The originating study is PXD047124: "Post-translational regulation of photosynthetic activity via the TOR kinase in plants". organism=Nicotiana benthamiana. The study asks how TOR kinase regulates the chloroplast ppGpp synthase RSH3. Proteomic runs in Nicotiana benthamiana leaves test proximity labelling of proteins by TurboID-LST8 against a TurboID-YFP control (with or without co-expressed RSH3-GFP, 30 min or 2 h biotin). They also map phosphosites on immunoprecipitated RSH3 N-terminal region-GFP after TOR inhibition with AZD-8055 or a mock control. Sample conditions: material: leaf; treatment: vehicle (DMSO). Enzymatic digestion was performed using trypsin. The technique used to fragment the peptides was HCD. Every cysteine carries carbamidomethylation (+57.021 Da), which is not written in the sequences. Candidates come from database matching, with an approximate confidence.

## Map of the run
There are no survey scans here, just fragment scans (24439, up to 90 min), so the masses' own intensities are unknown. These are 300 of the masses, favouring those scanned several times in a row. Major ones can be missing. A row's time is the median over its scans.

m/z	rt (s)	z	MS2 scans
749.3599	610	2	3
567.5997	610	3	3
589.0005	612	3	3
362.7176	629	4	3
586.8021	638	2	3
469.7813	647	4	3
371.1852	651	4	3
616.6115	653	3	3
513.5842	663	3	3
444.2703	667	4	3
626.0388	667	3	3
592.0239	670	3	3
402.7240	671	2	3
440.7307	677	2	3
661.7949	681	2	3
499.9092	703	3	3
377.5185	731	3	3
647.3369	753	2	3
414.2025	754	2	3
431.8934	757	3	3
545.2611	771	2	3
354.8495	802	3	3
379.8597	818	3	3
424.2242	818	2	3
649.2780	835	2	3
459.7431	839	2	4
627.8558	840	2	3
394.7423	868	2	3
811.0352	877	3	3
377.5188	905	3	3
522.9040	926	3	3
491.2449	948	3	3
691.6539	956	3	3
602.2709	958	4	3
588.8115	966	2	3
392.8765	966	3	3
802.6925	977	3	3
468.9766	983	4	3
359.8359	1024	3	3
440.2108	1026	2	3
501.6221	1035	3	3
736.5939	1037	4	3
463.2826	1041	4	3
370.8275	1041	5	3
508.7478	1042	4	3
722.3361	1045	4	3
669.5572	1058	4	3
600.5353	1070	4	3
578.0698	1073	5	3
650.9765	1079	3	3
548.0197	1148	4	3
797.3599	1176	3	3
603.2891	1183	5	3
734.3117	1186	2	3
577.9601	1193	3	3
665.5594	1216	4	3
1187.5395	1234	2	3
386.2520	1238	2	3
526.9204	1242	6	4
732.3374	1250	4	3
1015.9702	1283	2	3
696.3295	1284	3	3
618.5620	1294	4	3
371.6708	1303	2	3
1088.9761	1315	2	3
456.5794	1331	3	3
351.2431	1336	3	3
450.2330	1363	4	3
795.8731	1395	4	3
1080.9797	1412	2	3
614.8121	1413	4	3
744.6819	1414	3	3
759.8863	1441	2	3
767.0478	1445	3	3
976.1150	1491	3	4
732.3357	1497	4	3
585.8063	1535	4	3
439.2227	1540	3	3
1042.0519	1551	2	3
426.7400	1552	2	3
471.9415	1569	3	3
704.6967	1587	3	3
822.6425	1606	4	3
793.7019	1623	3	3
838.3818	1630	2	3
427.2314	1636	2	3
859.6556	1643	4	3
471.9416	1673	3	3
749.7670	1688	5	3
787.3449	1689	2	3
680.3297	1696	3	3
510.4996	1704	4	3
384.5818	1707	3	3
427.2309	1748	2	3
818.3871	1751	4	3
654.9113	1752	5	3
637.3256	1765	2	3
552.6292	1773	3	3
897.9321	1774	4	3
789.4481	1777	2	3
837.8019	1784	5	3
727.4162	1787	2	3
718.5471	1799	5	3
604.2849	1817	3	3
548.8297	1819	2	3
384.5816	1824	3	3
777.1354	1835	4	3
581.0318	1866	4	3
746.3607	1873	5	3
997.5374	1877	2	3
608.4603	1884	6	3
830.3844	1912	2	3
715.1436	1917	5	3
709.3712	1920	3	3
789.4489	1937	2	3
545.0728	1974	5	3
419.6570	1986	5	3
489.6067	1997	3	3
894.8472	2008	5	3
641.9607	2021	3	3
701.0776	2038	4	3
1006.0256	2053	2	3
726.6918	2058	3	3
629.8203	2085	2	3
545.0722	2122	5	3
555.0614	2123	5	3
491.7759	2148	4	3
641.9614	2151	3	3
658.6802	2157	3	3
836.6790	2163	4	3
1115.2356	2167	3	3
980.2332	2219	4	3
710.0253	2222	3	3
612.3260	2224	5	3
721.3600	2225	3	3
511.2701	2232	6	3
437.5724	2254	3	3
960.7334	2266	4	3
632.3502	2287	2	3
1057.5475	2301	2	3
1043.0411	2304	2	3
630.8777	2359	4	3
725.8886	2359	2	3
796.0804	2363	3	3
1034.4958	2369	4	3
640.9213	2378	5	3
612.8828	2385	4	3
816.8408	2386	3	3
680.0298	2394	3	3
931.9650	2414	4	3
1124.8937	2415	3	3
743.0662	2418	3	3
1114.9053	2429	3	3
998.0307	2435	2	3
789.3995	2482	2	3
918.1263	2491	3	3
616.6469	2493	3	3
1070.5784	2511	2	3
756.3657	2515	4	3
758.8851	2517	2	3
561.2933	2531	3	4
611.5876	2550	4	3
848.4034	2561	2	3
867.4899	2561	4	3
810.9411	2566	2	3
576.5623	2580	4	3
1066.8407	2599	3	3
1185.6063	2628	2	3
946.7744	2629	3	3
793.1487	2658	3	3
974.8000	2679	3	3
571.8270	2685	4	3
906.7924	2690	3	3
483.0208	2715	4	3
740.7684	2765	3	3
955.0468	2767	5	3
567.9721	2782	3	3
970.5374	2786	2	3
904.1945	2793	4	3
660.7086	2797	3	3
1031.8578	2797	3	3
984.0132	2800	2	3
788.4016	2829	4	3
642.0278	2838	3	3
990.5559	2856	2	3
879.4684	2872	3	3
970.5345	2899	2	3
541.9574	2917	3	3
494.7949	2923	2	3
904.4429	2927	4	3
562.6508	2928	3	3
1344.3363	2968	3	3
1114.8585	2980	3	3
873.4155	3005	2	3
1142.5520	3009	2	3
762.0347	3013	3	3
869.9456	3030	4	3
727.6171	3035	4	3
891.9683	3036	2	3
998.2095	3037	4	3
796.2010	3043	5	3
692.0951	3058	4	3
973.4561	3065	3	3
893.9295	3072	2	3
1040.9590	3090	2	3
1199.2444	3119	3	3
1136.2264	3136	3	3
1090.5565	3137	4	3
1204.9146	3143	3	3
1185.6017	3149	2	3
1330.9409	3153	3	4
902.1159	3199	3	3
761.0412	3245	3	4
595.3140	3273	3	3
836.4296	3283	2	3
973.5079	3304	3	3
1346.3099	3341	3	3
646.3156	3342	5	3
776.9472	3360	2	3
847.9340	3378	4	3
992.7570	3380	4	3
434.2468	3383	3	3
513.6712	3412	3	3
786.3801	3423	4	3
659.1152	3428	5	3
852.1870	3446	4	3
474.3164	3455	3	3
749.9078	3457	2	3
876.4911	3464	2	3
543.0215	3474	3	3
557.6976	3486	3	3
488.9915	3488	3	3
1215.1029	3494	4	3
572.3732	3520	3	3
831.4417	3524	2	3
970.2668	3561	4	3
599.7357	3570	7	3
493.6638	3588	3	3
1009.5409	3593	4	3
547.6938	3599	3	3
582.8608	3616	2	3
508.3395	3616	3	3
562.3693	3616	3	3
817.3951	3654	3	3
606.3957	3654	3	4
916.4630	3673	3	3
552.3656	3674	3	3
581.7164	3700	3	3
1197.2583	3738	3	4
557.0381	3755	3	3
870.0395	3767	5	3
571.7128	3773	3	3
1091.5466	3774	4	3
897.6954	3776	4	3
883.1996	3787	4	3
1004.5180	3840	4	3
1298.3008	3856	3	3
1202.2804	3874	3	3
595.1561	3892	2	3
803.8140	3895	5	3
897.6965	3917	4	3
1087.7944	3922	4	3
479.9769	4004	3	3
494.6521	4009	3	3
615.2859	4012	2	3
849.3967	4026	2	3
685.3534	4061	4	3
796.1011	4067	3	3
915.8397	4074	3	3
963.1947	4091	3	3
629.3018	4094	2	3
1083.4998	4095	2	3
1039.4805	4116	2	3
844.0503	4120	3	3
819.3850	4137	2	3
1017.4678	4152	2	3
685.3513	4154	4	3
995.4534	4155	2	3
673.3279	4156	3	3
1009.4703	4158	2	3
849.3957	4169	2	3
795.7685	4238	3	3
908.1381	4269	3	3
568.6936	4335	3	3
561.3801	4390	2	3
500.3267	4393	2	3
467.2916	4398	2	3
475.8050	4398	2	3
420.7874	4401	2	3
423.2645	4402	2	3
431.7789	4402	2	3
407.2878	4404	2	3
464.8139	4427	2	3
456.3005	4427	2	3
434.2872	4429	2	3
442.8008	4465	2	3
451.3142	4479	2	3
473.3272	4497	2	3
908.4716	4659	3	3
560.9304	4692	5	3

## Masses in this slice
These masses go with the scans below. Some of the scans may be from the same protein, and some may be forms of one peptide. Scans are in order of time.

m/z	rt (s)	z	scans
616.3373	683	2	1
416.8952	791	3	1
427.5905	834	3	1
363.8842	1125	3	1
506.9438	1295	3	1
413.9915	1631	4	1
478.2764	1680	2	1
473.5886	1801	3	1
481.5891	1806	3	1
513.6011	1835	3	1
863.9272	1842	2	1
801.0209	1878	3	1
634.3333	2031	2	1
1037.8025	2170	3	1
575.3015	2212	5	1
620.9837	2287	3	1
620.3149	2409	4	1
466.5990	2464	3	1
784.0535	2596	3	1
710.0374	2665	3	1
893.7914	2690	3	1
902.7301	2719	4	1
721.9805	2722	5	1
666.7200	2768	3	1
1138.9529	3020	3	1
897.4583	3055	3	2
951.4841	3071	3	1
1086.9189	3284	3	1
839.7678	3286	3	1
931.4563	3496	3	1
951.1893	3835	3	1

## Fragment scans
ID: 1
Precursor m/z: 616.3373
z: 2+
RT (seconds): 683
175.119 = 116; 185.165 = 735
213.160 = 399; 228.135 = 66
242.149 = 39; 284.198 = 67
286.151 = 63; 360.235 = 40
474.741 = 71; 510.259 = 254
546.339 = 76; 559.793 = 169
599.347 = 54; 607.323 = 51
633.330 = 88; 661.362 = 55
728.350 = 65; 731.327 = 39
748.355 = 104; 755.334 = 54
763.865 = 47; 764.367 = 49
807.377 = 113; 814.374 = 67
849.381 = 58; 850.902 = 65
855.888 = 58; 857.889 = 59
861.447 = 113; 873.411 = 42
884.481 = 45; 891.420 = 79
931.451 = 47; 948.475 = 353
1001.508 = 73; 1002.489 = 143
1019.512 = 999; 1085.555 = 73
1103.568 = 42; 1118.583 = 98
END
Best candidate: LVASIDRESNK
Confidence: almost certain
Also possible: n/a
From: DNA ligase 1-like (LOC104223389, A0A1U7W3E8, Nicotiana sylvestris)
Interpreted peaks: 633.33 = y5, 748.36 = y6, 861.45 = y7, 948.48 = y8, 474.74 = y8(2+), 1019.51 = y9, 510.26 = y9(2+), 1118.58 = y10, 559.79 = y10(2+), 213.16 = b2, 284.20 = b3, 599.35 = b6, 884.48 = b8, 1085.56 = b10, 731.33 = y6-NH3, 931.45 = y8-NH3, 1001.51 = y9-H2O, 1002.49 = y9-NH3, 185.17 = a2, 607.32 = prec-H2O(2+), 286.15 = internal RE

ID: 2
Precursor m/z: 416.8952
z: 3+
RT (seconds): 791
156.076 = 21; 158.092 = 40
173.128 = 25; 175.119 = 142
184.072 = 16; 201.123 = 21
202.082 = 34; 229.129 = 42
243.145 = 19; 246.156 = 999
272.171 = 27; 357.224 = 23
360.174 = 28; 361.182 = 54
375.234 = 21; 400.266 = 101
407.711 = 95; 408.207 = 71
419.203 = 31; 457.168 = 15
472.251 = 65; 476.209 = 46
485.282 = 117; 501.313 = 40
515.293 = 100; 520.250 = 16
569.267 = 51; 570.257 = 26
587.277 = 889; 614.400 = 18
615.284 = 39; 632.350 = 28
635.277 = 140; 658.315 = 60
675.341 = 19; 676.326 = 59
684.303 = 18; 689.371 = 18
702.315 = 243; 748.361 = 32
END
Best candidate: RFDTDLTPRK
Confidence: highly likely
Also possible: n/a
From: DNA ligase 1-like (LOC104223389, A0A1U7W3E8, Nicotiana sylvestris)
Interpreted peaks: 400.27 = y3, 501.31 = y4, 614.40 = y5, 419.20 = b3, 520.25 = b4, 635.28 = b5, 748.36 = b6
Probably mixed in: RSIDDAR [z=2] - 175.12 = y1, 246.16 = y2, 357.22 = b3, 361.18 = y3, 472.25 = b4, 476.21 = y4, 587.28 = b5, 658.32 = b6, 676.33 = y6

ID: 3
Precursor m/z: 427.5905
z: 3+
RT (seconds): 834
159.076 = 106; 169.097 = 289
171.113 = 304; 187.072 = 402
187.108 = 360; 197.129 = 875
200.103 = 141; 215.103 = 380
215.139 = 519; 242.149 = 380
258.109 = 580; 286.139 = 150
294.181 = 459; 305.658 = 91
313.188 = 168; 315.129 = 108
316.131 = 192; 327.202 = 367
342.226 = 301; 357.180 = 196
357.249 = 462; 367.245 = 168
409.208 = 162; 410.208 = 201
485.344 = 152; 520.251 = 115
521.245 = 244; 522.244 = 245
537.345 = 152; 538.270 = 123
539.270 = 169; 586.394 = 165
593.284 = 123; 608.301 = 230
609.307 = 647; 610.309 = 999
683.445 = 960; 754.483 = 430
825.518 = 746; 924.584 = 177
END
Best candidate: VDAAVAAPTKPLK
Confidence: more likely than not
Also possible: n/a
Interpreted peaks: 357.25 = y3, 485.34 = y4, 586.39 = y5, 683.45 = y6, 342.23 = y6(2+), 754.48 = y7, 825.52 = y8, 924.58 = y9, 215.10 = b2, 286.14 = b3, 357.18 = b4, 187.11 = a2, 242.15 = internal AAV, 258.11 = internal DAA, 313.19 = internal AAVA, 327.20 = internal PTK

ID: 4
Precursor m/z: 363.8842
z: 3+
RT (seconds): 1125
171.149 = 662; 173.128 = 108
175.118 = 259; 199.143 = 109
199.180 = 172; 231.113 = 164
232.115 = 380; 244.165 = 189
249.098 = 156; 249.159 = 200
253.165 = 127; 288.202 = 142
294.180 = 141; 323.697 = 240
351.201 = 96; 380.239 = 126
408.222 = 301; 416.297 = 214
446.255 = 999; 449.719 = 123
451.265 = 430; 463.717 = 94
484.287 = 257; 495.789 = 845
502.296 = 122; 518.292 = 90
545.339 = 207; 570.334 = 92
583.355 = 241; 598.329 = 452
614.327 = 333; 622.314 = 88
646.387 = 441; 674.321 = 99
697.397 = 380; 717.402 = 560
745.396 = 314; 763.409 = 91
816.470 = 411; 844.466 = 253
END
Best candidate: VVLRVDGGFK
Confidence: almost certain
Also possible: n/a
From: glutamate synthase (ferredoxin) (LOC104241431, A0A1U7Y601, Nicotiana sylvestris)
Interpreted peaks: 294.18 = y2, 351.20 = y3, 408.22 = y4, 622.31 = y6, 446.26 = y8(2+), 495.79 = y9(2+), 199.14 = b2, 171.15 = a2, 484.29 = internal LRVD

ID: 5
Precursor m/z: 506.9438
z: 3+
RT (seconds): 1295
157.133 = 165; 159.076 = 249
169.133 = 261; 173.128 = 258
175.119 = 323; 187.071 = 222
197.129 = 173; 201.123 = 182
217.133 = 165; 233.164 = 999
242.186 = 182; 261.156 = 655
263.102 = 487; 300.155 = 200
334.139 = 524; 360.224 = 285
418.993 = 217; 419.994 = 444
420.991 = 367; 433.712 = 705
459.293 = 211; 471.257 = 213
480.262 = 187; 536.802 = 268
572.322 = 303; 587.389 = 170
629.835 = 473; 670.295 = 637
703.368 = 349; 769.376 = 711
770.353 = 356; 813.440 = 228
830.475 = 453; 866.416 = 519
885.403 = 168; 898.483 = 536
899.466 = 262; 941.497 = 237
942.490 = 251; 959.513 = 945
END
Best candidate: IFDAIENEKVVNK
Confidence: almost certain
Also possible: n/a
From: glutamate synthase (ferredoxin) (LOC104241431, A0A1U7Y601, Nicotiana sylvestris)
Interpreted peaks: 360.22 = y3, 459.29 = y4, 587.39 = y5, 830.48 = y7, 959.51 = y8, 480.26 = y8(2+), 536.80 = y9(2+), 572.32 = y10(2+), 703.37 = y12(2+), 261.16 = b2, 629.84 = b11(2+), 813.44 = y7-NH3, 941.50 = y8-H2O, 942.49 = y8-NH3, 471.26 = y8-H2O(2+), 233.16 = a2, 159.08 = internal DA-CO, 187.07 = internal DA, 263.10 = internal FD, 300.16 = internal DAI, 334.14 = internal FDA

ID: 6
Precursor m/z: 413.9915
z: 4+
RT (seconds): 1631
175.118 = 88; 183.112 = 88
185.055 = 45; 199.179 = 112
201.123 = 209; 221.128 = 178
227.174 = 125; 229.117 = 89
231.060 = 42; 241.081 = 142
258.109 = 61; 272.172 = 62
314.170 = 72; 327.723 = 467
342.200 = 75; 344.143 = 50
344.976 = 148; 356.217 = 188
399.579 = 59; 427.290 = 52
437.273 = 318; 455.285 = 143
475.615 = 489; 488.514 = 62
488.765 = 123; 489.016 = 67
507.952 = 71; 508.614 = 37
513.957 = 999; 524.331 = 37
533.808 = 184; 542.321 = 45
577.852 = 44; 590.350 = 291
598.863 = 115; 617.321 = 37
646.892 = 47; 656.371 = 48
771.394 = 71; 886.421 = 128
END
Best candidate: LDDIIGRTDILRPR
Confidence: almost certain
Also possible: n/a
From: glutamate synthase (ferredoxin) (LOC104241431, A0A1U7Y601, Nicotiana sylvestris)
Interpreted peaks: 175.12 = y1, 272.17 = y2, 327.72 = y5(2+), 542.32 = y9(2+), 598.86 = y10(2+), 399.58 = y10(3+), 437.27 = y11(3+), 475.62 = y12(3+), 513.96 = y13(3+), 229.12 = b2, 344.14 = b3, 524.33 = y4-NH3, 533.81 = y9-NH3(2+), 590.35 = y10-NH3(2+), 646.89 = y11-NH3(2+), 201.12 = a2, 199.18 = internal II-CO, 227.17 = internal II, 231.06 = internal DD, 342.20 = internal DII

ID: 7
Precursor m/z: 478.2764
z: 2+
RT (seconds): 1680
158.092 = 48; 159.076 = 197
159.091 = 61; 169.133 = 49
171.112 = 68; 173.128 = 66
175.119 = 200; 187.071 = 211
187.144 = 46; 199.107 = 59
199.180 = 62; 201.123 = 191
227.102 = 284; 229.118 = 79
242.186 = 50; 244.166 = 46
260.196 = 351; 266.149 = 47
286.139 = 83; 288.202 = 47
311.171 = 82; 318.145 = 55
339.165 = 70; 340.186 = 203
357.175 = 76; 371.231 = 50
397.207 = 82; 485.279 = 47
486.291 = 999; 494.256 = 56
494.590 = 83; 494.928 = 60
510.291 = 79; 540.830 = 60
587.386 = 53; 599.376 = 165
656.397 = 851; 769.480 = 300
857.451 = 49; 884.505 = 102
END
Best candidate: ADLGLPELK
Confidence: almost certain
Also possible: n/a
From: Peroxisomal fatty acid beta-oxidation multifunctional protein AIM1-like (LOC104235287, A0A1U7XCC7, Nicotiana sylvestris)
Interpreted peaks: 260.20 = y2, 486.29 = y4, 599.38 = y5, 656.40 = y6, 769.48 = y7, 884.51 = y8, 187.07 = b2, 357.18 = b4, 242.19 = y2-H2O, 371.23 = y3-H2O, 339.17 = b4-H2O, 159.08 = a2, 171.11 = internal LG, 199.11 = internal PE-CO, 201.12 = internal DL-CO, 227.10 = internal PE, 229.12 = internal DL, 286.14 = internal DLG, 340.19 = internal LPE, 397.21 = internal GLPE

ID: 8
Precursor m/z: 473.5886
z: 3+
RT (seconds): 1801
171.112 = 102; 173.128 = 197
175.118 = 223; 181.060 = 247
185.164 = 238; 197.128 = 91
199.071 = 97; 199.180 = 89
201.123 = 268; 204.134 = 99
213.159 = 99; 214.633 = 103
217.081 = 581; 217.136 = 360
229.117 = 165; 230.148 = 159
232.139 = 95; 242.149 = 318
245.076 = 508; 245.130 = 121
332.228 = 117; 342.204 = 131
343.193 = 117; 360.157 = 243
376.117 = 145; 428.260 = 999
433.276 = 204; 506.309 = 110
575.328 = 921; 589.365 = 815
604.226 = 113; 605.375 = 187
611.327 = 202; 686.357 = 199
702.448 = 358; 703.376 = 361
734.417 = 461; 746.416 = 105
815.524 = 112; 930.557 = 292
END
Best candidate: DEMIDIIGVTKGK
Confidence: almost certain
Also possible: n/a
From: 60S ribosomal protein L3 (LOC104234946, A0A1U7XIX1, Nicotiana sylvestris)
Interpreted peaks: 204.13 = y2, 332.23 = y3, 433.28 = y4, 589.37 = y6, 702.45 = y7, 815.52 = y8, 930.56 = y9, 245.08 = b2, 376.12 = b3, 604.23 = b5, 217.08 = a2, 342.20 = internal IDI, 360.16 = internal MID

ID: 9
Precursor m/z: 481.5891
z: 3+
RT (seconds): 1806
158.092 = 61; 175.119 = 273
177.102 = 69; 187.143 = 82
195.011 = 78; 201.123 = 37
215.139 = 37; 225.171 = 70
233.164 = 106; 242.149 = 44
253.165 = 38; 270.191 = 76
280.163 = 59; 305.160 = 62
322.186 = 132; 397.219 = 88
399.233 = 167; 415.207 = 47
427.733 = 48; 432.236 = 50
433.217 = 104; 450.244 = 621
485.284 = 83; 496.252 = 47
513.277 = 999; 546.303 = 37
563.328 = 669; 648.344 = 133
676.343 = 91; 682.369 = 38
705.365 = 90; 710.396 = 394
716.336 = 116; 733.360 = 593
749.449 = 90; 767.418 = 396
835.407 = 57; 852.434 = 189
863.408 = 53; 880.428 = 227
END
Best candidate: RLENYGFIQFR
Confidence: almost certain
Also possible: n/a
From: glutamate synthase (ferredoxin) (LOC104241431, A0A1U7Y601, Nicotiana sylvestris)
Interpreted peaks: 175.12 = y1, 322.19 = y2, 450.24 = y3, 563.33 = y4, 710.40 = y5, 767.42 = y6, 270.19 = b2, 399.23 = b3, 513.28 = b4, 676.34 = b5, 733.36 = b6, 880.43 = b7, 158.09 = y1-NH3, 305.16 = y2-NH3, 432.24 = y3-H2O, 433.22 = y3-NH3, 546.30 = y4-NH3, 253.17 = b2-NH3, 496.25 = b4-NH3, 716.34 = b6-NH3, 863.41 = b7-NH3, 485.28 = a4, 648.34 = a5, 705.37 = a6, 852.43 = a7, 242.15 = internal IQ

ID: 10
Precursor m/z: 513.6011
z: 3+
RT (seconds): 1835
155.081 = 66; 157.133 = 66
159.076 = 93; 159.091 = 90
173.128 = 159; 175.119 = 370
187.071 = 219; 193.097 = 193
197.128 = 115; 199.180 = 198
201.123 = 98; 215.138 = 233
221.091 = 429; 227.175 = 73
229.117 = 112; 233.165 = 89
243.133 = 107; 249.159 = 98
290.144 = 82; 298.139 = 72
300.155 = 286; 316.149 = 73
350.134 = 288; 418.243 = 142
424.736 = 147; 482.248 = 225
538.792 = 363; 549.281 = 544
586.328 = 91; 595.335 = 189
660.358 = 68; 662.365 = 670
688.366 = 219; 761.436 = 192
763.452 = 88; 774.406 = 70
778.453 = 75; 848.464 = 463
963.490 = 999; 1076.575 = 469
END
Best candidate: YGEIIDSVIMKDR
Confidence: almost certain
Also possible: n/a
From: G-strand specific single-stranded telomere-binding protein 1 (GTBP1, E2F3S8, Nicotiana tabacum)
Interpreted peaks: 175.12 = y1, 290.14 = y2, 418.24 = y3, 549.28 = y4, 662.37 = y5, 761.44 = y6, 848.46 = y7, 424.74 = y7(2+), 963.49 = y8, 482.25 = y8(2+), 1076.58 = y9, 538.79 = y9(2+), 595.34 = y10(2+), 688.37 = y12(2+), 221.09 = b2, 350.13 = b3, 586.33 = y10-H2O(2+), 193.10 = a2, 159.08 = internal GE-CO, 187.07 = internal GE, 199.18 = internal II-CO, 201.12 = internal ID-CO, 215.14 = internal EI-CO, 227.18 = internal II, 229.12 = internal ID, 243.13 = internal EI, 298.14 = internal IDS-H2O, 300.16 = internal GEI, 316.15 = internal IDS

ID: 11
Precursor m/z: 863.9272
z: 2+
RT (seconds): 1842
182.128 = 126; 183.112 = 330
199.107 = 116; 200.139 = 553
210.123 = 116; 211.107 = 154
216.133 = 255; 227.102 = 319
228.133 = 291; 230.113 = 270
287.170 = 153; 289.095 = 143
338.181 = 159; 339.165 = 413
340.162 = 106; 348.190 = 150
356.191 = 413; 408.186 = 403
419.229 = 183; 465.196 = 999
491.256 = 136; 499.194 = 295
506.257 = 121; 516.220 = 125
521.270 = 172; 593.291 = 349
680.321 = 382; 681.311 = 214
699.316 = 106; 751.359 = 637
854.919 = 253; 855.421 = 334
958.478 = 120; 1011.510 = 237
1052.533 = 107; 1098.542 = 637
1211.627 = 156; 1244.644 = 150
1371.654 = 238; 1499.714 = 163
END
Best candidate: QVQCISFIASKPEGY
Confidence: more likely than not
Also possible: n/a
Interpreted peaks: 465.20 = y4, 593.29 = y5, 680.32 = y6, 751.36 = y7, 1011.51 = y9, 506.26 = y9(2+), 1098.54 = y10, 1211.63 = y11, 1371.65 = y12, 1499.71 = y13, 228.13 = b2, 356.19 = b3, 516.22 = b4, 210.12 = b2-H2O, 211.11 = b2-NH3, 338.18 = b3-H2O, 339.17 = b3-NH3, 499.19 = b4-NH3, 699.32 = b6-NH3, 958.48 = b8-H2O, 1244.64 = b11-H2O, 200.14 = a2, 854.92 = prec-H2O(2+), 199.11 = internal PE-CO, 216.13 = internal SK, 227.10 = internal PE, 287.17 = internal ASK, 289.10 = internal QC, 348.19 = internal ISF, 419.23 = internal SFIA, 855.42 = prec-H2O(2+) iso1

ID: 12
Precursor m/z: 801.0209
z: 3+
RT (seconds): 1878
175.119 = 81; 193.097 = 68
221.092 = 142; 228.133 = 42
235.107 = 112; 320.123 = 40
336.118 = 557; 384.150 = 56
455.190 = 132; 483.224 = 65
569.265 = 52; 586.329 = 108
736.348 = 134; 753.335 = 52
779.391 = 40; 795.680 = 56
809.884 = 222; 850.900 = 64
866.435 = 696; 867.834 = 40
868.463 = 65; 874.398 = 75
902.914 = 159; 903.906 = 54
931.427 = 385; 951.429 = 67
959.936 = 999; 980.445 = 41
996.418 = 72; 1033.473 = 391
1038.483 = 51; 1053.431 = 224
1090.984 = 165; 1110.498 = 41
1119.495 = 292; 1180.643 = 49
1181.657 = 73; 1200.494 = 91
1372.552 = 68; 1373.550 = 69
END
Best candidate: YGDFGGGEFGGYRGDPSLGYSSR
Confidence: almost certain
Also possible: n/a
From: G-strand specific single-stranded telomere-binding protein 1 (GTBP1, E2F3S8, Nicotiana tabacum)
Interpreted peaks: 175.12 = y1, 569.27 = y5, 866.44 = y8, 1038.48 = y10, 736.35 = y14(2+), 809.88 = y15(2+), 874.40 = y16(2+), 902.91 = y17(2+), 931.43 = y18(2+), 959.94 = y19(2+), 1033.47 = y20(2+), 1090.98 = y21(2+), 1119.50 = y22(2+), 221.09 = b2, 336.12 = b3, 951.43 = y19-NH3(2+), 1110.50 = y22-H2O(2+), 193.10 = a2, 320.12 = internal GDF

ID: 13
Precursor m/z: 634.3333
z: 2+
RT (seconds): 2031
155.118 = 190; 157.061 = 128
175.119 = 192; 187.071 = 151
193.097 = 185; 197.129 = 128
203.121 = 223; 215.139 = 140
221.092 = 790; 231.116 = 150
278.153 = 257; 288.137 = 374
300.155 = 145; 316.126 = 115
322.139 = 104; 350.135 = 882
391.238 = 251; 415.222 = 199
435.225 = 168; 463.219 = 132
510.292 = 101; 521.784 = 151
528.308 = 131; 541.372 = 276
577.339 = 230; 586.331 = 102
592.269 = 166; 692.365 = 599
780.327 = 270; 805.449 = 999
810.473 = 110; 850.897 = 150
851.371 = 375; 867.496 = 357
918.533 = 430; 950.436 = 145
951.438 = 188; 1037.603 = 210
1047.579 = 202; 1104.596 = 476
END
Relative to scan 10, this peptide measures about 271.13 Da lighter. The peaks in common include that scan's b2 and b3. Shifted by that mass: that scan's y4 to 278.15 (y2 here), y5 to 391.24 (y3 here), y7 to 577.34 (y5 here), y8 to 692.37 (y6 here), y9 to 805.45 (y7 here).
Best candidate: YGEIIDSVIMK
Confidence: almost certain
Also possible: n/a
From: G-strand specific single-stranded telomere-binding protein 1 (GTBP1, E2F3S8, Nicotiana tabacum)
Interpreted peaks: 278.15 = y2, 391.24 = y3, 577.34 = y5, 692.37 = y6, 805.45 = y7, 918.53 = y8, 1047.58 = y9, 1104.60 = y10, 221.09 = b2, 350.14 = b3, 463.22 = b4, 193.10 = a2, 322.14 = a3, 435.23 = a4, 187.07 = internal GE, 300.16 = internal GEI, 415.22 = internal IDSV

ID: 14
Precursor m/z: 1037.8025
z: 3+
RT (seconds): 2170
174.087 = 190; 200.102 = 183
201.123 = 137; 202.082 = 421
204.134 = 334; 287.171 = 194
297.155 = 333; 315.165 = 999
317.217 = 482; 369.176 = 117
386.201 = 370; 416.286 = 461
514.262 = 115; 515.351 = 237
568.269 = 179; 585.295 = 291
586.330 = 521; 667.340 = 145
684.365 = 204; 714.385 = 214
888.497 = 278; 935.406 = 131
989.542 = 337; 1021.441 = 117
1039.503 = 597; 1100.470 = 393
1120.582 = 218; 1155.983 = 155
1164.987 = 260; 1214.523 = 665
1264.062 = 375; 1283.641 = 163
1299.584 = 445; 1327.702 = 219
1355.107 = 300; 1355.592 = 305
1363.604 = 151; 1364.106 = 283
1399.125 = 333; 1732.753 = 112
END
Best candidate: NSLAQAVVEGTGDHCCEYMTGGCVVVLGK
Confidence: almost certain
Also possible: n/a
From: glutamate synthase (ferredoxin) (LOC104241431, A0A1U7Y601, Nicotiana sylvestris)
Interpreted peaks: 204.13 = y2, 317.22 = y3, 416.29 = y4, 515.35 = y5, 888.50 = y9, 989.54 = y10, 1120.58 = y11, 1283.64 = y12, 1732.75 = y15, 935.41 = y16(2+), 1021.44 = y18(2+), 1100.47 = y20(2+), 1164.99 = y21(2+), 1214.52 = y22(2+), 1264.06 = y23(2+), 1299.58 = y24(2+), 1363.60 = y25(2+), 1399.13 = y26(2+), 202.08 = b2, 315.17 = b3, 386.20 = b4, 514.26 = b5, 585.30 = b6, 684.37 = b7, 1155.98 = y21-H2O(2+), 1355.11 = y25-NH3(2+), 297.16 = b3-H2O, 369.18 = b4-NH3, 568.27 = b6-NH3, 667.34 = b7-NH3, 174.09 = a2, 287.17 = a3, 200.10 = internal AQ, 201.12 = internal SL, 1364.11 = y25(2+) iso1

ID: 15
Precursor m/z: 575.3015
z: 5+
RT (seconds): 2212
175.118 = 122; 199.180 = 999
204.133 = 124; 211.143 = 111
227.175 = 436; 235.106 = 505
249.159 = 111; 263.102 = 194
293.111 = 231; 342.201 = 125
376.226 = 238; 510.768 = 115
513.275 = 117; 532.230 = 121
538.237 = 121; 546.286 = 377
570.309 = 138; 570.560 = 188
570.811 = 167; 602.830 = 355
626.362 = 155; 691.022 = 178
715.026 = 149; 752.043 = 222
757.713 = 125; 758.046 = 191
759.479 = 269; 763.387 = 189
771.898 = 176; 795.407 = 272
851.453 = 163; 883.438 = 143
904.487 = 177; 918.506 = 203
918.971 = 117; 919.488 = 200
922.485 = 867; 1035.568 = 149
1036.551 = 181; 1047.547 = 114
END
Best candidate: LLDFLEAPHAMTSELLAEKEQSSKGK
Confidence: highly likely
Also possible: n/a
From: DNA ligase 1-like (LOC104223389, A0A1U7W3E8, Nicotiana sylvestris)
Interpreted peaks: 204.13 = y2, 763.39 = y7, 510.77 = y9(2+), 546.29 = y10(2+), 602.83 = y11(2+), 918.97 = y17(2+), 691.02 = y19(3+), 757.71 = y21(3+), 795.41 = y22(3+), 227.18 = b2, 342.20 = b3, 1036.55 = b9, 199.18 = a2, 235.11 = internal DF-CO, 263.10 = internal DF, 758.05 = y21(3+) iso1

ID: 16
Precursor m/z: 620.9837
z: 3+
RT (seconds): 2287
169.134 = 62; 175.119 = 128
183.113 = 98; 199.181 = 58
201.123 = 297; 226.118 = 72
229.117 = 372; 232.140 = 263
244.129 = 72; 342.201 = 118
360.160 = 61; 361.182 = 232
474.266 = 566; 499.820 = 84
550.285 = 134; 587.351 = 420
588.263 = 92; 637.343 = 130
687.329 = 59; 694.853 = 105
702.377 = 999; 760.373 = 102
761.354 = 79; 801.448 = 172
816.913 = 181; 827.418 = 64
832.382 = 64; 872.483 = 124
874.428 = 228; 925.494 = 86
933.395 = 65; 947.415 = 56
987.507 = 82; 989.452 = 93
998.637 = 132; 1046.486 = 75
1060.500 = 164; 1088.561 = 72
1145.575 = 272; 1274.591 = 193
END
Best candidate: IDLMDKGTDAVDILEGR
Confidence: almost certain
Also possible: n/a
From: Dynamin-related protein 5A (LOC104214162, A0A1U7V1G4, Nicotiana sylvestris)
Interpreted peaks: 175.12 = y1, 232.14 = y2, 361.18 = y3, 474.27 = y4, 587.35 = y5, 702.38 = y6, 801.45 = y7, 872.48 = y8, 987.51 = y9, 1088.56 = y10, 1145.58 = y11, 637.34 = y12(2+), 694.85 = y13(2+), 760.37 = y14(2+), 816.91 = y15(2+), 229.12 = b2, 342.20 = b3, 588.26 = b5, 874.43 = b8, 989.45 = b9, 1060.50 = b10, 1274.59 = b12, 201.12 = a2, 244.13 = internal DK, 360.16 = internal DLM

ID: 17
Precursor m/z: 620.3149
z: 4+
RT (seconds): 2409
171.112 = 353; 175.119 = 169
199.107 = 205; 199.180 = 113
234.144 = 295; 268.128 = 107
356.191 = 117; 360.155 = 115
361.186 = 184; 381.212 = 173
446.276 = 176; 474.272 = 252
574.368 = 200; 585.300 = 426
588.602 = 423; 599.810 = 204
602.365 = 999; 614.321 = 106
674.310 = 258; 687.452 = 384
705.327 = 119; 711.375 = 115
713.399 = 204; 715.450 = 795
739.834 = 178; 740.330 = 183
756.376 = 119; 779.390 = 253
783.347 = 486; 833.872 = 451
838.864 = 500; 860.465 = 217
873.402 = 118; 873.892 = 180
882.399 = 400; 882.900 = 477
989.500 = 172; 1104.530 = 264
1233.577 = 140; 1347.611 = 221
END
Best candidate: KIFVGGIPTSMNEDEFKGFFSK
Confidence: almost certain
Also possible: n/a
From: G-strand specific single-stranded telomere-binding protein 1 (GTBP1, E2F3S8, Nicotiana tabacum)
Interpreted peaks: 234.14 = y2, 381.21 = y3, 585.30 = y5, 713.40 = y6, 860.47 = y7, 989.50 = y8, 1104.53 = y9, 1233.58 = y10, 1347.61 = y11, 674.31 = y11(2+), 739.83 = y12(2+), 783.35 = y13(2+), 833.87 = y14(2+), 882.40 = y15(2+), 588.60 = y15(3+), 602.37 = b6, 715.45 = b7, 873.40 = y15-H2O(2+), 873.89 = y15-NH3(2+), 614.32 = b12-H2O(2+), 574.37 = a6, 687.45 = a7, 171.11 = internal GI, 199.11 = internal PT, 361.19 = internal FVGG, 740.33 = y12(2+) iso1, 882.90 = y15(2+) iso1

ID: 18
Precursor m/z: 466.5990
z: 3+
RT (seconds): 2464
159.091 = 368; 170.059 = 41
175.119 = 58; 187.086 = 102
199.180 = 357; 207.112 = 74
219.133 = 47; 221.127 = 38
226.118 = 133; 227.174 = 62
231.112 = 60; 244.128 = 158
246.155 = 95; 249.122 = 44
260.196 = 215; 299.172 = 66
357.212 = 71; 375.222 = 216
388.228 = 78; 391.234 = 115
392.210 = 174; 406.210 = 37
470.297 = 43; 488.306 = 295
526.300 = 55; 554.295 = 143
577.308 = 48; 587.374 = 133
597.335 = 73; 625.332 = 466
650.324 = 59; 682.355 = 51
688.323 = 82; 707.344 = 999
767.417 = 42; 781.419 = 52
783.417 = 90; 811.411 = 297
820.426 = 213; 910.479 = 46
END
Best candidate: SFREYKVLLDK
Confidence: about even
Also possible: n/a
From: Uncharacterized protein LOC142164140 (LOC142164140, A0AC58RXH2, Nicotiana tabacum), if the peptide is right
Interpreted peaks: 375.22 = y3, 488.31 = y4, 587.37 = y5, 811.41 = b6, 406.21 = b6(2+), 910.48 = b7, 244.13 = y2-H2O, 357.21 = y3-H2O, 470.30 = y4-H2O, 207.11 = a2, 783.42 = a6, 391.23 = internal YKV, 577.31 = internal REYK
Probably mixed in: IIGFDNVR [z=2] - 175.12 = y1, 227.17 = b2, 388.23 = y3, 650.32 = y5, 707.34 = y6, 820.43 = y7

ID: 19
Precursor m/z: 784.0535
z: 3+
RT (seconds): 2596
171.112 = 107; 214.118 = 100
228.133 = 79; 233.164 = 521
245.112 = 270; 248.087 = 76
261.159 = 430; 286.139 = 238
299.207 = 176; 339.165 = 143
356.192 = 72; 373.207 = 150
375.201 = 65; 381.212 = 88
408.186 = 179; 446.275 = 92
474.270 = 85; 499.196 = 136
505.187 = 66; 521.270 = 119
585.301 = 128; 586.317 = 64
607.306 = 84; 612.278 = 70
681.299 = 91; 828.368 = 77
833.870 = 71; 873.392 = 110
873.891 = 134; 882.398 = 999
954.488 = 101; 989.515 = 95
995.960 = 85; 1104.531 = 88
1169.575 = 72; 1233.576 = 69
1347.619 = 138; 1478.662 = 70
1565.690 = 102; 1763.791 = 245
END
Against scan 17, the neutral mass is about 128.09 Da lighter. The peaks in common include scan 17's y3, y5, y8, y9, y10, y11, y14(2+) and y15(2+). Moved by the same mass: scan 17's b6 to 474.27 (b5 here).
Best candidate: IFVGGIPTSMNEDEFKGFFSK
Confidence: almost certain
Also possible: n/a
From: G-strand specific single-stranded telomere-binding protein 1 (GTBP1, E2F3S8, Nicotiana tabacum)
Interpreted peaks: 381.21 = y3, 585.30 = y5, 989.52 = y8, 1104.53 = y9, 1233.58 = y10, 1347.62 = y11, 1478.66 = y12, 1565.69 = y13, 833.87 = y14(2+), 1763.79 = y15, 882.40 = y15(2+), 995.96 = y18(2+), 261.16 = b2, 474.27 = b5, 873.39 = y15-H2O(2+), 873.89 = y15-NH3(2+), 233.16 = a2, 446.28 = a5, 171.11 = internal GI, 214.12 = internal VGG, 228.13 = internal GGI, 286.14 = internal PTS

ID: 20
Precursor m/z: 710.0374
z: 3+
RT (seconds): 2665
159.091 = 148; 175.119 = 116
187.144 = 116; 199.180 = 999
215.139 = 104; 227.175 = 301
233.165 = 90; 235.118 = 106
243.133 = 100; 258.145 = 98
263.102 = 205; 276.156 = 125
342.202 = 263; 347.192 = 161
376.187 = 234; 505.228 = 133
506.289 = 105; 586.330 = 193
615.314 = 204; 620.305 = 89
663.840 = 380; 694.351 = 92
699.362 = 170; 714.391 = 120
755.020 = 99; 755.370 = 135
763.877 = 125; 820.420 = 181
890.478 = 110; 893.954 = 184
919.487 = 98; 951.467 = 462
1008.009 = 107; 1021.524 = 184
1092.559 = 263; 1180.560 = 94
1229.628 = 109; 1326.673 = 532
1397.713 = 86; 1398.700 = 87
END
Best candidate: LLDFLEAPHAMTSELLAEK
Confidence: almost certain
Also possible: n/a
From: DNA ligase 1-like (LOC104223389, A0A1U7W3E8, Nicotiana sylvestris)
Interpreted peaks: 276.16 = y2, 347.19 = y3, 890.48 = y8, 1021.52 = y9, 1092.56 = y10, 1229.63 = y11, 615.31 = y11(2+), 1326.67 = y12, 663.84 = y12(2+), 1397.71 = y13, 699.36 = y13(2+), 763.88 = y14(2+), 820.42 = y15(2+), 893.95 = y16(2+), 951.47 = y17(2+), 1008.01 = y18(2+), 227.18 = b2, 342.20 = b3, 258.15 = y2-H2O, 755.37 = y14-NH3(2+), 199.18 = a2, 215.14 = internal LE-CO, 235.12 = internal PH, 243.13 = internal LE, 263.10 = internal DF, 376.19 = internal LDF, 505.23 = internal DFLE

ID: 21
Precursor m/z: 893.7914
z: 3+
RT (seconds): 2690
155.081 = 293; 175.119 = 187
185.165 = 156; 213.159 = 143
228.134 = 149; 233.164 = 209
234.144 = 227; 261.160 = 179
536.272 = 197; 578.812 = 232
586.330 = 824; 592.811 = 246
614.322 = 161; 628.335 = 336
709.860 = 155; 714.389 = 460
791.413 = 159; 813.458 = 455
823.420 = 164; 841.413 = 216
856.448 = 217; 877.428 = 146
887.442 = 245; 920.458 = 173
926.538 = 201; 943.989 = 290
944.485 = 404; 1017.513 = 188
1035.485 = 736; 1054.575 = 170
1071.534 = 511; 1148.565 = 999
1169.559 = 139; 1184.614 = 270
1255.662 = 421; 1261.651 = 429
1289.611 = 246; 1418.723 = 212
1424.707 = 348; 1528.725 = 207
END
Best candidate: VGRNVAAGMTGGLAYILDEDDTLISK
Confidence: highly likely
Also possible: n/a
From: glutamate synthase (ferredoxin) (LOC104241431, A0A1U7Y601, Nicotiana sylvestris)
Interpreted peaks: 234.14 = y2, 791.41 = y7, 920.46 = y8, 1035.49 = y9, 1148.57 = y10, 1261.65 = y11, 1424.71 = y12, 856.45 = b9, 1071.53 = b12, 536.27 = b12(2+), 1184.61 = b13, 592.81 = b13(2+), 1255.66 = b14, 628.34 = b14(2+), 1418.72 = b15, 709.86 = b15(2+), 228.13 = internal GGL

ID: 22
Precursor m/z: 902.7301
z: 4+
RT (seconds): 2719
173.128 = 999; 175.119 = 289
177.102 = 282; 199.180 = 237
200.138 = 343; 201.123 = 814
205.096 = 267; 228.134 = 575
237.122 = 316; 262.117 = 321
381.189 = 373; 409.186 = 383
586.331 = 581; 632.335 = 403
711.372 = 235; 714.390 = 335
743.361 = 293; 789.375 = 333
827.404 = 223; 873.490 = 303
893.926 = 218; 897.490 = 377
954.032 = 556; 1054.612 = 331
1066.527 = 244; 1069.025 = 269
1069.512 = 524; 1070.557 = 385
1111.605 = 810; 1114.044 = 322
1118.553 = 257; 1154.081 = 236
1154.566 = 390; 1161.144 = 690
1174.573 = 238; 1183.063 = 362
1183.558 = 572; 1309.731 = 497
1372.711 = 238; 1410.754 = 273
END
Best candidate: GFGFITYSDPTVVDTVIAETHIINDKQVEIKR via the M+2 peak
Confidence: highly likely
Also possible: n/a
From: G-strand specific single-stranded telomere-binding protein 1 (GTBP1, E2F3S8, Nicotiana tabacum)
Interpreted peaks: 175.12 = y1, 897.49 = y15(2+), 954.03 = y16(2+), 1111.61 = y19(2+), 1161.14 = y20(2+), 1309.73 = y23(2+), 873.49 = y23(3+), 1410.75 = y25(2+), 205.10 = b2, 262.12 = b3, 409.19 = b4, 200.14 = y3-NH3(2+), 177.10 = a2, 381.19 = a4

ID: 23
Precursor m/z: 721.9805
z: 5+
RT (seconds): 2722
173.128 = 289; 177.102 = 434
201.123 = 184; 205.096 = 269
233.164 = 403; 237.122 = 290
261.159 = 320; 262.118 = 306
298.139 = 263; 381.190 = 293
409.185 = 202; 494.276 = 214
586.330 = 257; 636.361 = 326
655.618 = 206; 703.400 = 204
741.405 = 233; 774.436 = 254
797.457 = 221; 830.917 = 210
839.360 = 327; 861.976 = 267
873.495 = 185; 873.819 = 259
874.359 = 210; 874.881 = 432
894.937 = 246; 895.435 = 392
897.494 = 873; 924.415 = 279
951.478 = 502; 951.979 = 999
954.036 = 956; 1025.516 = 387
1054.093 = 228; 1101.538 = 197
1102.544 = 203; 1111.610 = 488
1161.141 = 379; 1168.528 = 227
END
Best candidate: GFGFITYSDPTVVDTVIAETHIINDKQVEIKR
Confidence: highly likely
Also possible: n/a
From: G-strand specific single-stranded telomere-binding protein 1 (GTBP1, E2F3S8, Nicotiana tabacum)
Interpreted peaks: 797.46 = y13(2+), 861.98 = y14(2+), 897.49 = y15(2+), 954.04 = y16(2+), 636.36 = y16(3+), 1054.09 = y18(2+), 1111.61 = y19(2+), 741.41 = y19(3+), 1161.14 = y20(2+), 774.44 = y20(3+), 205.10 = b2, 262.12 = b3, 409.19 = b4, 1168.53 = b11-H2O, 177.10 = a2, 381.19 = a4, 173.13 = internal TV-CO, 201.12 = internal TV, 233.16 = internal FI-CO, 261.16 = internal FI

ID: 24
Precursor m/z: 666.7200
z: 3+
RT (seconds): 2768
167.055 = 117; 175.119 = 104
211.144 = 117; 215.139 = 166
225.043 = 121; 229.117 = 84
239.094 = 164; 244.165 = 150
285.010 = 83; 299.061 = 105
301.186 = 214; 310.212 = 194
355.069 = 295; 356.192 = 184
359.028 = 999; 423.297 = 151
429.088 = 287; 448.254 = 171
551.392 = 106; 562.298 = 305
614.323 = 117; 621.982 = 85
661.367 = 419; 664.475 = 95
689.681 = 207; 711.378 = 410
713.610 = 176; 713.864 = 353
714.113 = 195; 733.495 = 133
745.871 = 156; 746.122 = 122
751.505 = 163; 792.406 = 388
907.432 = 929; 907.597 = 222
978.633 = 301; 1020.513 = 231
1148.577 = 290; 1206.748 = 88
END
Best candidate: KIPLVLSVGALDMVNFGPK
Confidence: almost certain
Also possible: n/a
From: Uncharacterized protein LOC104240399 (LOC104240399, A0A1U7Y431, Nicotiana sylvestris)
Interpreted peaks: 244.17 = y2, 301.19 = y3, 448.25 = y4, 562.30 = y5, 661.37 = y6, 792.41 = y7, 907.43 = y8, 1020.51 = y9, 1148.58 = y11, 551.39 = b5, 664.48 = b6, 751.51 = b7, 907.60 = b9, 978.63 = b10, 1206.75 = b12, 733.50 = b7-H2O, 211.14 = internal IP, 229.12 = internal LD, 310.21 = internal PLV, 423.30 = internal IPLV

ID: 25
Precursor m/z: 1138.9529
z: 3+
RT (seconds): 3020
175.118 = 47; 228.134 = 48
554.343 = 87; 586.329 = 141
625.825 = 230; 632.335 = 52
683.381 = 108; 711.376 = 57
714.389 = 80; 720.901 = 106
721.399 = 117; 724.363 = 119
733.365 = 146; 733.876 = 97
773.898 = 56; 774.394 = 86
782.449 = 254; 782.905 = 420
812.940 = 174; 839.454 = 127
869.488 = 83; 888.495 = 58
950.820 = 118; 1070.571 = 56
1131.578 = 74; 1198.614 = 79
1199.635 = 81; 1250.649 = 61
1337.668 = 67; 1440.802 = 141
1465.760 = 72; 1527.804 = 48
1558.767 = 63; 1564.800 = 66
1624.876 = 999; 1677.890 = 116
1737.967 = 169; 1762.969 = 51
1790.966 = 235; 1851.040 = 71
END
Best candidate: RGNILEVGPENASQVILPSPVLNEGELESLLK
Confidence: highly likely
Also possible: n/a
From: glutamate synthase (ferredoxin) (LOC104241431, A0A1U7Y601, Nicotiana sylvestris)
Interpreted peaks: 888.50 = y8, 1131.58 = y10, 1440.80 = y13, 720.90 = y13(2+), 1527.80 = y14, 1624.88 = y15, 812.94 = y15(2+), 1737.97 = y16, 869.49 = y16(2+), 1851.04 = y17, 554.34 = b5, 683.38 = b6, 782.45 = b7, 1250.65 = b12, 625.83 = b12(2+), 1337.67 = b13, 1465.76 = b14, 733.37 = b14(2+), 1564.80 = b15, 782.91 = b15(2+), 1677.89 = b16, 839.45 = b16(2+), 1790.97 = b17, 1199.64 = b23(2+), 724.36 = b14-H2O(2+), 773.90 = b15-H2O(2+), 774.39 = b15-NH3(2+), 1762.97 = a17, 228.13 = internal NI, 721.40 = y13(2+) iso1

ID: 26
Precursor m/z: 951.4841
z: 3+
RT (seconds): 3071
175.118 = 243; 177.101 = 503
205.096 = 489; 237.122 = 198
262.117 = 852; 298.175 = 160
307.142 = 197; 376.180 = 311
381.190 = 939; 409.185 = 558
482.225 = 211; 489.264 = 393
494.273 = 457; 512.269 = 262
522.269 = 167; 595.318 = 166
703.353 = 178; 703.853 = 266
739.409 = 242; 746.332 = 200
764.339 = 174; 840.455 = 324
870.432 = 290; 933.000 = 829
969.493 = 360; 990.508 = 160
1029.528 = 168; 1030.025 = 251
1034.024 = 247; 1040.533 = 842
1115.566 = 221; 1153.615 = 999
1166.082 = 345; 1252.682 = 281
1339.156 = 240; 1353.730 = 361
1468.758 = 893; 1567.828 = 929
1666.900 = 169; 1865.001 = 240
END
Relative to scan 23, the neutral mass is about 753.44 Da lighter. Recurring here: scan 23's b2, b3 and b4.
Best candidate: GFGFITYSDPTVVDTVIAETHIINDK
Confidence: almost certain
Also possible: n/a
From: G-strand specific single-stranded telomere-binding protein 1 (GTBP1, E2F3S8, Nicotiana tabacum)
Interpreted peaks: 376.18 = y3, 489.26 = y4, 739.41 = y6, 840.46 = y7, 969.49 = y8, 1040.53 = y9, 1153.62 = y10, 1252.68 = y11, 1353.73 = y12, 1468.76 = y13, 1567.83 = y14, 1666.90 = y15, 1865.00 = y17, 933.00 = y17(2+), 990.51 = y18(2+), 1034.02 = y19(2+), 1115.57 = y20(2+), 1166.08 = y21(2+), 205.10 = b2, 262.12 = b3, 409.19 = b4, 522.27 = b5, 177.10 = a2, 381.19 = a4, 494.27 = a5, 298.18 = internal PTV, 512.27 = internal PTVVD

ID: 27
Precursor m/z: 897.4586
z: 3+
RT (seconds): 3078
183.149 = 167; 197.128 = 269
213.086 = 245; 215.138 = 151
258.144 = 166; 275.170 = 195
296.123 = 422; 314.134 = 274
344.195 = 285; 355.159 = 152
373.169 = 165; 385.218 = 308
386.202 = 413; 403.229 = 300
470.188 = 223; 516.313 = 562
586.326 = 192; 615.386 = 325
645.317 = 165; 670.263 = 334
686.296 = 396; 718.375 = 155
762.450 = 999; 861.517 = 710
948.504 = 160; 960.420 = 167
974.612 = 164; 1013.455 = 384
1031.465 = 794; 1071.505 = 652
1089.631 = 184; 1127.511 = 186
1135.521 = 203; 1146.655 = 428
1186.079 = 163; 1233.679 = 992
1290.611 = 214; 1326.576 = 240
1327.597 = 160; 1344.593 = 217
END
Best candidate: ITFPGEADEAPDTISGDIVFVLQQK
Confidence: almost certain
Also possible: n/a
From: MIP1.1a (MIP1, U5HUF9, Nicotiana benthamiana)
Interpreted peaks: 275.17 = y2, 403.23 = y3, 516.31 = y4, 615.39 = y5, 762.45 = y6, 861.52 = y7, 1089.63 = y9, 1146.66 = y10, 1233.68 = y11, 215.14 = b2, 645.32 = b6, 1031.47 = b10, 1344.59 = b13, 258.14 = y2-NH3, 385.22 = y3-H2O, 386.20 = y3-NH3, 197.13 = b2-H2O, 344.20 = b3-H2O, 1013.46 = b10-H2O, 1326.58 = b13-H2O, 213.09 = internal PD, 296.12 = internal PDT-H2O, 314.13 = internal PDT, 355.16 = internal PGEA, 373.17 = internal ISGD, 470.19 = internal PGEAD

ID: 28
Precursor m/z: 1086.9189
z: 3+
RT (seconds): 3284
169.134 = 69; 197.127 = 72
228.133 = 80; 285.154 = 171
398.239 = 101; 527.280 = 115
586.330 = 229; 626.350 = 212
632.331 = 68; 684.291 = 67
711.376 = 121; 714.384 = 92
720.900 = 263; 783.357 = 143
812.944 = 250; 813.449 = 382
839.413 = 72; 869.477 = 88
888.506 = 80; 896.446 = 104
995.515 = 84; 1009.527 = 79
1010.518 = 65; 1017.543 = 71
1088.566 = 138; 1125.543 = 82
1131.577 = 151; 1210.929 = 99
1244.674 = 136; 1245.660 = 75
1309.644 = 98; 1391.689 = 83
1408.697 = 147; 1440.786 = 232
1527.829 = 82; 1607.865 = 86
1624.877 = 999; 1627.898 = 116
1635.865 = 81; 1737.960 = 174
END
Compared with scan 25, the neutral mass is about 156.10 Da lighter. The peaks in common include scan 25's y10, y13, y13(2+), y14, y15, y15(2+), y16 and y16(2+). Moved by the same mass: that scan's b5 to 398.24 (b4 here), b6 to 527.28 (b5 here), b7 to 626.35 (b6 here), b14 to 1309.64 (b13 here), b15 to 1408.70 (b14 here).
Best candidate: GNILEVGPENASQVILPSPVLNEGELESLLK
Confidence: highly likely
Also possible: n/a
From: glutamate synthase (ferredoxin) (LOC104241431, A0A1U7Y601, Nicotiana sylvestris)
Interpreted peaks: 888.51 = y8, 1017.54 = y9, 1131.58 = y10, 1244.67 = y11, 1440.79 = y13, 720.90 = y13(2+), 1527.83 = y14, 1624.88 = y15, 812.94 = y15(2+), 1737.96 = y16, 869.48 = y16(2+), 285.15 = b3, 398.24 = b4, 527.28 = b5, 626.35 = b6, 1309.64 = b13, 1408.70 = b14, 1607.87 = y15-NH3, 1391.69 = b14-NH3, 169.13 = internal PV-CO, 197.13 = internal PV, 228.13 = internal NI, 813.45 = y15(2+) iso1

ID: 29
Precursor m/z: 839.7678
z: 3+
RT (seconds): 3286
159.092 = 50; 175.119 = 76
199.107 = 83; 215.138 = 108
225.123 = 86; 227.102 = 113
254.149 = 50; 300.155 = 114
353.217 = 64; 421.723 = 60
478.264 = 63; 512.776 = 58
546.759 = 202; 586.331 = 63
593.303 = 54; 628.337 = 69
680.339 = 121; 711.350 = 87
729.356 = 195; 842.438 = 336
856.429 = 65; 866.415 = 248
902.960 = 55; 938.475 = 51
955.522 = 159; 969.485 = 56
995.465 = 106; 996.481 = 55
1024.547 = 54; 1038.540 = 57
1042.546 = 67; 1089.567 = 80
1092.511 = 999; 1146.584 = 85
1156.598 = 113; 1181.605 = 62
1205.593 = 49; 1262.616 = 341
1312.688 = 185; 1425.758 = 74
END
Best candidate: HLDLSYILSNVGLPEWSSSMIR
Confidence: about even
Also possible: HLDLSYLLSNVGLPEWSSSMIR - about even
Leucine and isoleucine cannot be told apart here.
From: glutamate synthase (ferredoxin) (LOC104241431, A0A1U7Y601, Nicotiana sylvestris)
Interpreted peaks (top candidate): 175.12 = y1, 593.30 = y5, 680.34 = y6, 866.42 = y7, 995.47 = y8, 1092.51 = y9, 546.76 = y9(2+), 1205.59 = y10, 1262.62 = y11, 729.36 = b6, 842.44 = b7, 421.72 = b7(2+), 955.52 = b8, 478.26 = b8(2+), 1042.55 = b9, 1156.60 = b10, 628.34 = b11(2+), 1312.69 = b12, 1425.76 = b13, 1181.61 = y21-H2O(2+), 711.35 = b6-H2O, 1024.55 = b9-H2O, 512.78 = b9-H2O(2+), 199.11 = internal PE-CO, 227.10 = internal PE, 159.09 = imm. W

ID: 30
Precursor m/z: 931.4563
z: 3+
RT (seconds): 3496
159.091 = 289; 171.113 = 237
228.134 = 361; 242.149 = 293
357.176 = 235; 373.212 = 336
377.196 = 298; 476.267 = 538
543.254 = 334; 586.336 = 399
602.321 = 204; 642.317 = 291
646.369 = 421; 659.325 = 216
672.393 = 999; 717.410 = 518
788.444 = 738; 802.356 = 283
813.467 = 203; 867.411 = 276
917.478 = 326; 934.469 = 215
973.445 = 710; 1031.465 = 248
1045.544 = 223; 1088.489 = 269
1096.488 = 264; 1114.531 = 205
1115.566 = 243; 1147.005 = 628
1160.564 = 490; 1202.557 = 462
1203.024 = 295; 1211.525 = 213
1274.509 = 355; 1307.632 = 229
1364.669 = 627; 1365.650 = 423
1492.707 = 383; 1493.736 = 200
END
Best candidate: WVDAAVSTEELVQGFDQEAAAVVMAR
Confidence: almost certain
Also possible: n/a
From: Protein transport protein SEC23 (LOC104245199, A0A1U7YII8, Nicotiana sylvestris)
Interpreted peaks: 377.20 = y3, 476.27 = y4, 646.37 = y6, 717.41 = y7, 788.44 = y8, 917.48 = y9, 1045.54 = y10, 1160.56 = y11, 1307.63 = y12, 1364.67 = y13, 1492.71 = y14, 543.25 = b5, 642.32 = b6, 1088.49 = b10, 171.11 = internal AV, 228.13 = internal VQ, 242.15 = internal AAV, 357.18 = internal VDAA, 159.09 = imm. W

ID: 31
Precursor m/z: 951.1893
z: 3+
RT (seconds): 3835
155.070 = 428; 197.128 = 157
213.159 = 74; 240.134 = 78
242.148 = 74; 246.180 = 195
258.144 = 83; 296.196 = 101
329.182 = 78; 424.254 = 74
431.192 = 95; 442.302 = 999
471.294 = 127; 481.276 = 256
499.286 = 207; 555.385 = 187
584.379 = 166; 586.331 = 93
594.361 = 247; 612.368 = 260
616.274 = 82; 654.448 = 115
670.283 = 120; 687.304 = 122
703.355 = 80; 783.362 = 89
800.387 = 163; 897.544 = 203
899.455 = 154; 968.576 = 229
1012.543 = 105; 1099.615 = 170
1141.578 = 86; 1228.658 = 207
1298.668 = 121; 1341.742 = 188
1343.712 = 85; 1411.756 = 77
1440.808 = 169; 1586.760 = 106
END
Best candidate: GSLAGLLPFADANAIVLEMANEVLPVVK
Confidence: almost certain
Also possible: n/a
From: Uncharacterized protein LOC104240399 (LOC104240399, A0A1U7Y431, Nicotiana sylvestris)
Interpreted peaks: 246.18 = y2, 442.30 = y4, 555.39 = y5, 654.45 = y6, 897.54 = y8, 968.58 = y9, 1099.62 = y10, 1228.66 = y11, 1341.74 = y12, 1440.81 = y13, 258.14 = b3, 329.18 = b4, 499.29 = b6, 612.37 = b7, 1298.67 = b14, 1411.76 = b15, 240.13 = b3-H2O, 481.28 = b6-H2O, 594.36 = b7-H2O, 471.29 = a6, 584.38 = a7, 197.13 = internal PV, 213.16 = internal IV, 242.15 = internal LAG, 296.20 = internal PVV, 431.19 = internal PFAD, 616.27 = internal PFADAN

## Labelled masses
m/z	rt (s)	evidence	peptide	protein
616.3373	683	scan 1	LVASIDRESNK	DNA ligase 1-like (A0A1U7W3E8)
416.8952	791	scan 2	RFDTDLTPRK	DNA ligase 1-like (A0A1U7W3E8)
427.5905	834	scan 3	VDAAVAAPTKPLK (uncertain)	-
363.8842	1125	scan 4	VVLRVDGGFK	glutamate synthase (ferredoxin) (A0A1U7Y601)
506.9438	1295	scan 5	IFDAIENEKVVNK	glutamate synthase (ferredoxin) (A0A1U7Y601)
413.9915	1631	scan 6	LDDIIGRTDILRPR	glutamate synthase (ferredoxin) (A0A1U7Y601)
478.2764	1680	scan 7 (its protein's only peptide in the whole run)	ADLGLPELK	Peroxisomal fatty acid beta-oxidation multifunctional protein AIM1-like (A0A1U7XCC7) (rests on one peptide)
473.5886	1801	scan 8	DEMIDIIGVTKGK	60S ribosomal protein L3 (A0A1U7XIX1)
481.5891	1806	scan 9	RLENYGFIQFR	glutamate synthase (ferredoxin) (A0A1U7Y601)
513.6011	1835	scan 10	YGEIIDSVIMKDR	GTBP1
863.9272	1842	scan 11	QVQCISFIASKPEGY (uncertain)	-
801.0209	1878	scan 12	YGDFGGGEFGGYRGDPSLGYSSR	GTBP1
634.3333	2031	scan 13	YGEIIDSVIMK	GTBP1
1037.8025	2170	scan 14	NSLAQAVVEGTGDHCCEYMTGGCVVVLGK	glutamate synthase (ferredoxin) (A0A1U7Y601)
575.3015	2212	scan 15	LLDFLEAPHAMTSELLAEKEQSSKGK	DNA ligase 1-like (A0A1U7W3E8)
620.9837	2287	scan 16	IDLMDKGTDAVDILEGR	Dynamin-related protein 5A (A0A1U7V1G4)
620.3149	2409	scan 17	KIFVGGIPTSMNEDEFKGFFSK	GTBP1
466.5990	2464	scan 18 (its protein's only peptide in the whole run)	SFREYKVLLDK (uncertain)	Uncharacterized protein LOC142164140 (A0AC58RXH2), if the peptide is right (rests on one peptide)
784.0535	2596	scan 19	IFVGGIPTSMNEDEFKGFFSK	GTBP1
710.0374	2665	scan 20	LLDFLEAPHAMTSELLAEK	DNA ligase 1-like (A0A1U7W3E8)
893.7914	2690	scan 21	VGRNVAAGMTGGLAYILDEDDTLISK	glutamate synthase (ferredoxin) (A0A1U7Y601)
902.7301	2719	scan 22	GFGFITYSDPTVVDTVIAETHIINDKQVEIKR via the M+2 peak	GTBP1
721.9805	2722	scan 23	GFGFITYSDPTVVDTVIAETHIINDKQVEIKR	GTBP1
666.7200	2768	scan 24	KIPLVLSVGALDMVNFGPK	Uncharacterized protein LOC104240399 (A0A1U7Y431)
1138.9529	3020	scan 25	RGNILEVGPENASQVILPSPVLNEGELESLLK	glutamate synthase (ferredoxin) (A0A1U7Y601)
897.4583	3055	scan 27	ITFPGEADEAPDTISGDIVFVLQQK	MIP1
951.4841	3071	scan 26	GFGFITYSDPTVVDTVIAETHIINDK	GTBP1
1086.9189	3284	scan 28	GNILEVGPENASQVILPSPVLNEGELESLLK	glutamate synthase (ferredoxin) (A0A1U7Y601)
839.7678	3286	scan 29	HLDLSYILSNVGLPEWSSSMIR (I or L uncertain)	glutamate synthase (ferredoxin) (A0A1U7Y601)
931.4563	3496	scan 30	WVDAAVSTEELVQGFDQEAAAVVMAR	Protein transport protein SEC23 (A0A1U7YII8)
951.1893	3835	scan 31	GSLAGLLPFADANAIVLEMANEVLPVVK	Uncharacterized protein LOC104240399 (A0A1U7Y431)

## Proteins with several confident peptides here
- Scans 1, 2, 15 and 20: 4 peptides of DNA ligase 1-like (LOC104223389, A0A1U7W3E8, Nicotiana sylvestris). These scans cover residues 231-241, 349-374 and 603-612 of its 653 residues.
- Scans 4, 5, 6, 9, 14, 21, 25, 28 and 29: 9 peptides of glutamate synthase (ferredoxin) (LOC104241431, A0A1U7Y601, Nicotiana sylvestris). These scans cover residues 632-663, 888-898, 1198-1207, 1291-1304, 1313-1334, 1355-1367 and 1485-1539 of its 1625 residues.
- Scans 10, 12, 13, 17, 19, 22, 23 and 26: 7 peptides of G-strand specific single-stranded telomere-binding protein 1 (GTBP1, E2F3S8, Nicotiana tabacum). These scans cover residues 38-50, 57-88, 104-125 and 251-273 of its 346 residues.
- Scans 24 and 31: 2 peptides of Uncharacterized protein LOC104240399 (LOC104240399, A0A1U7Y431, Nicotiana sylvestris). These scans cover residues 296-314 and 536-563 of its 754 residues.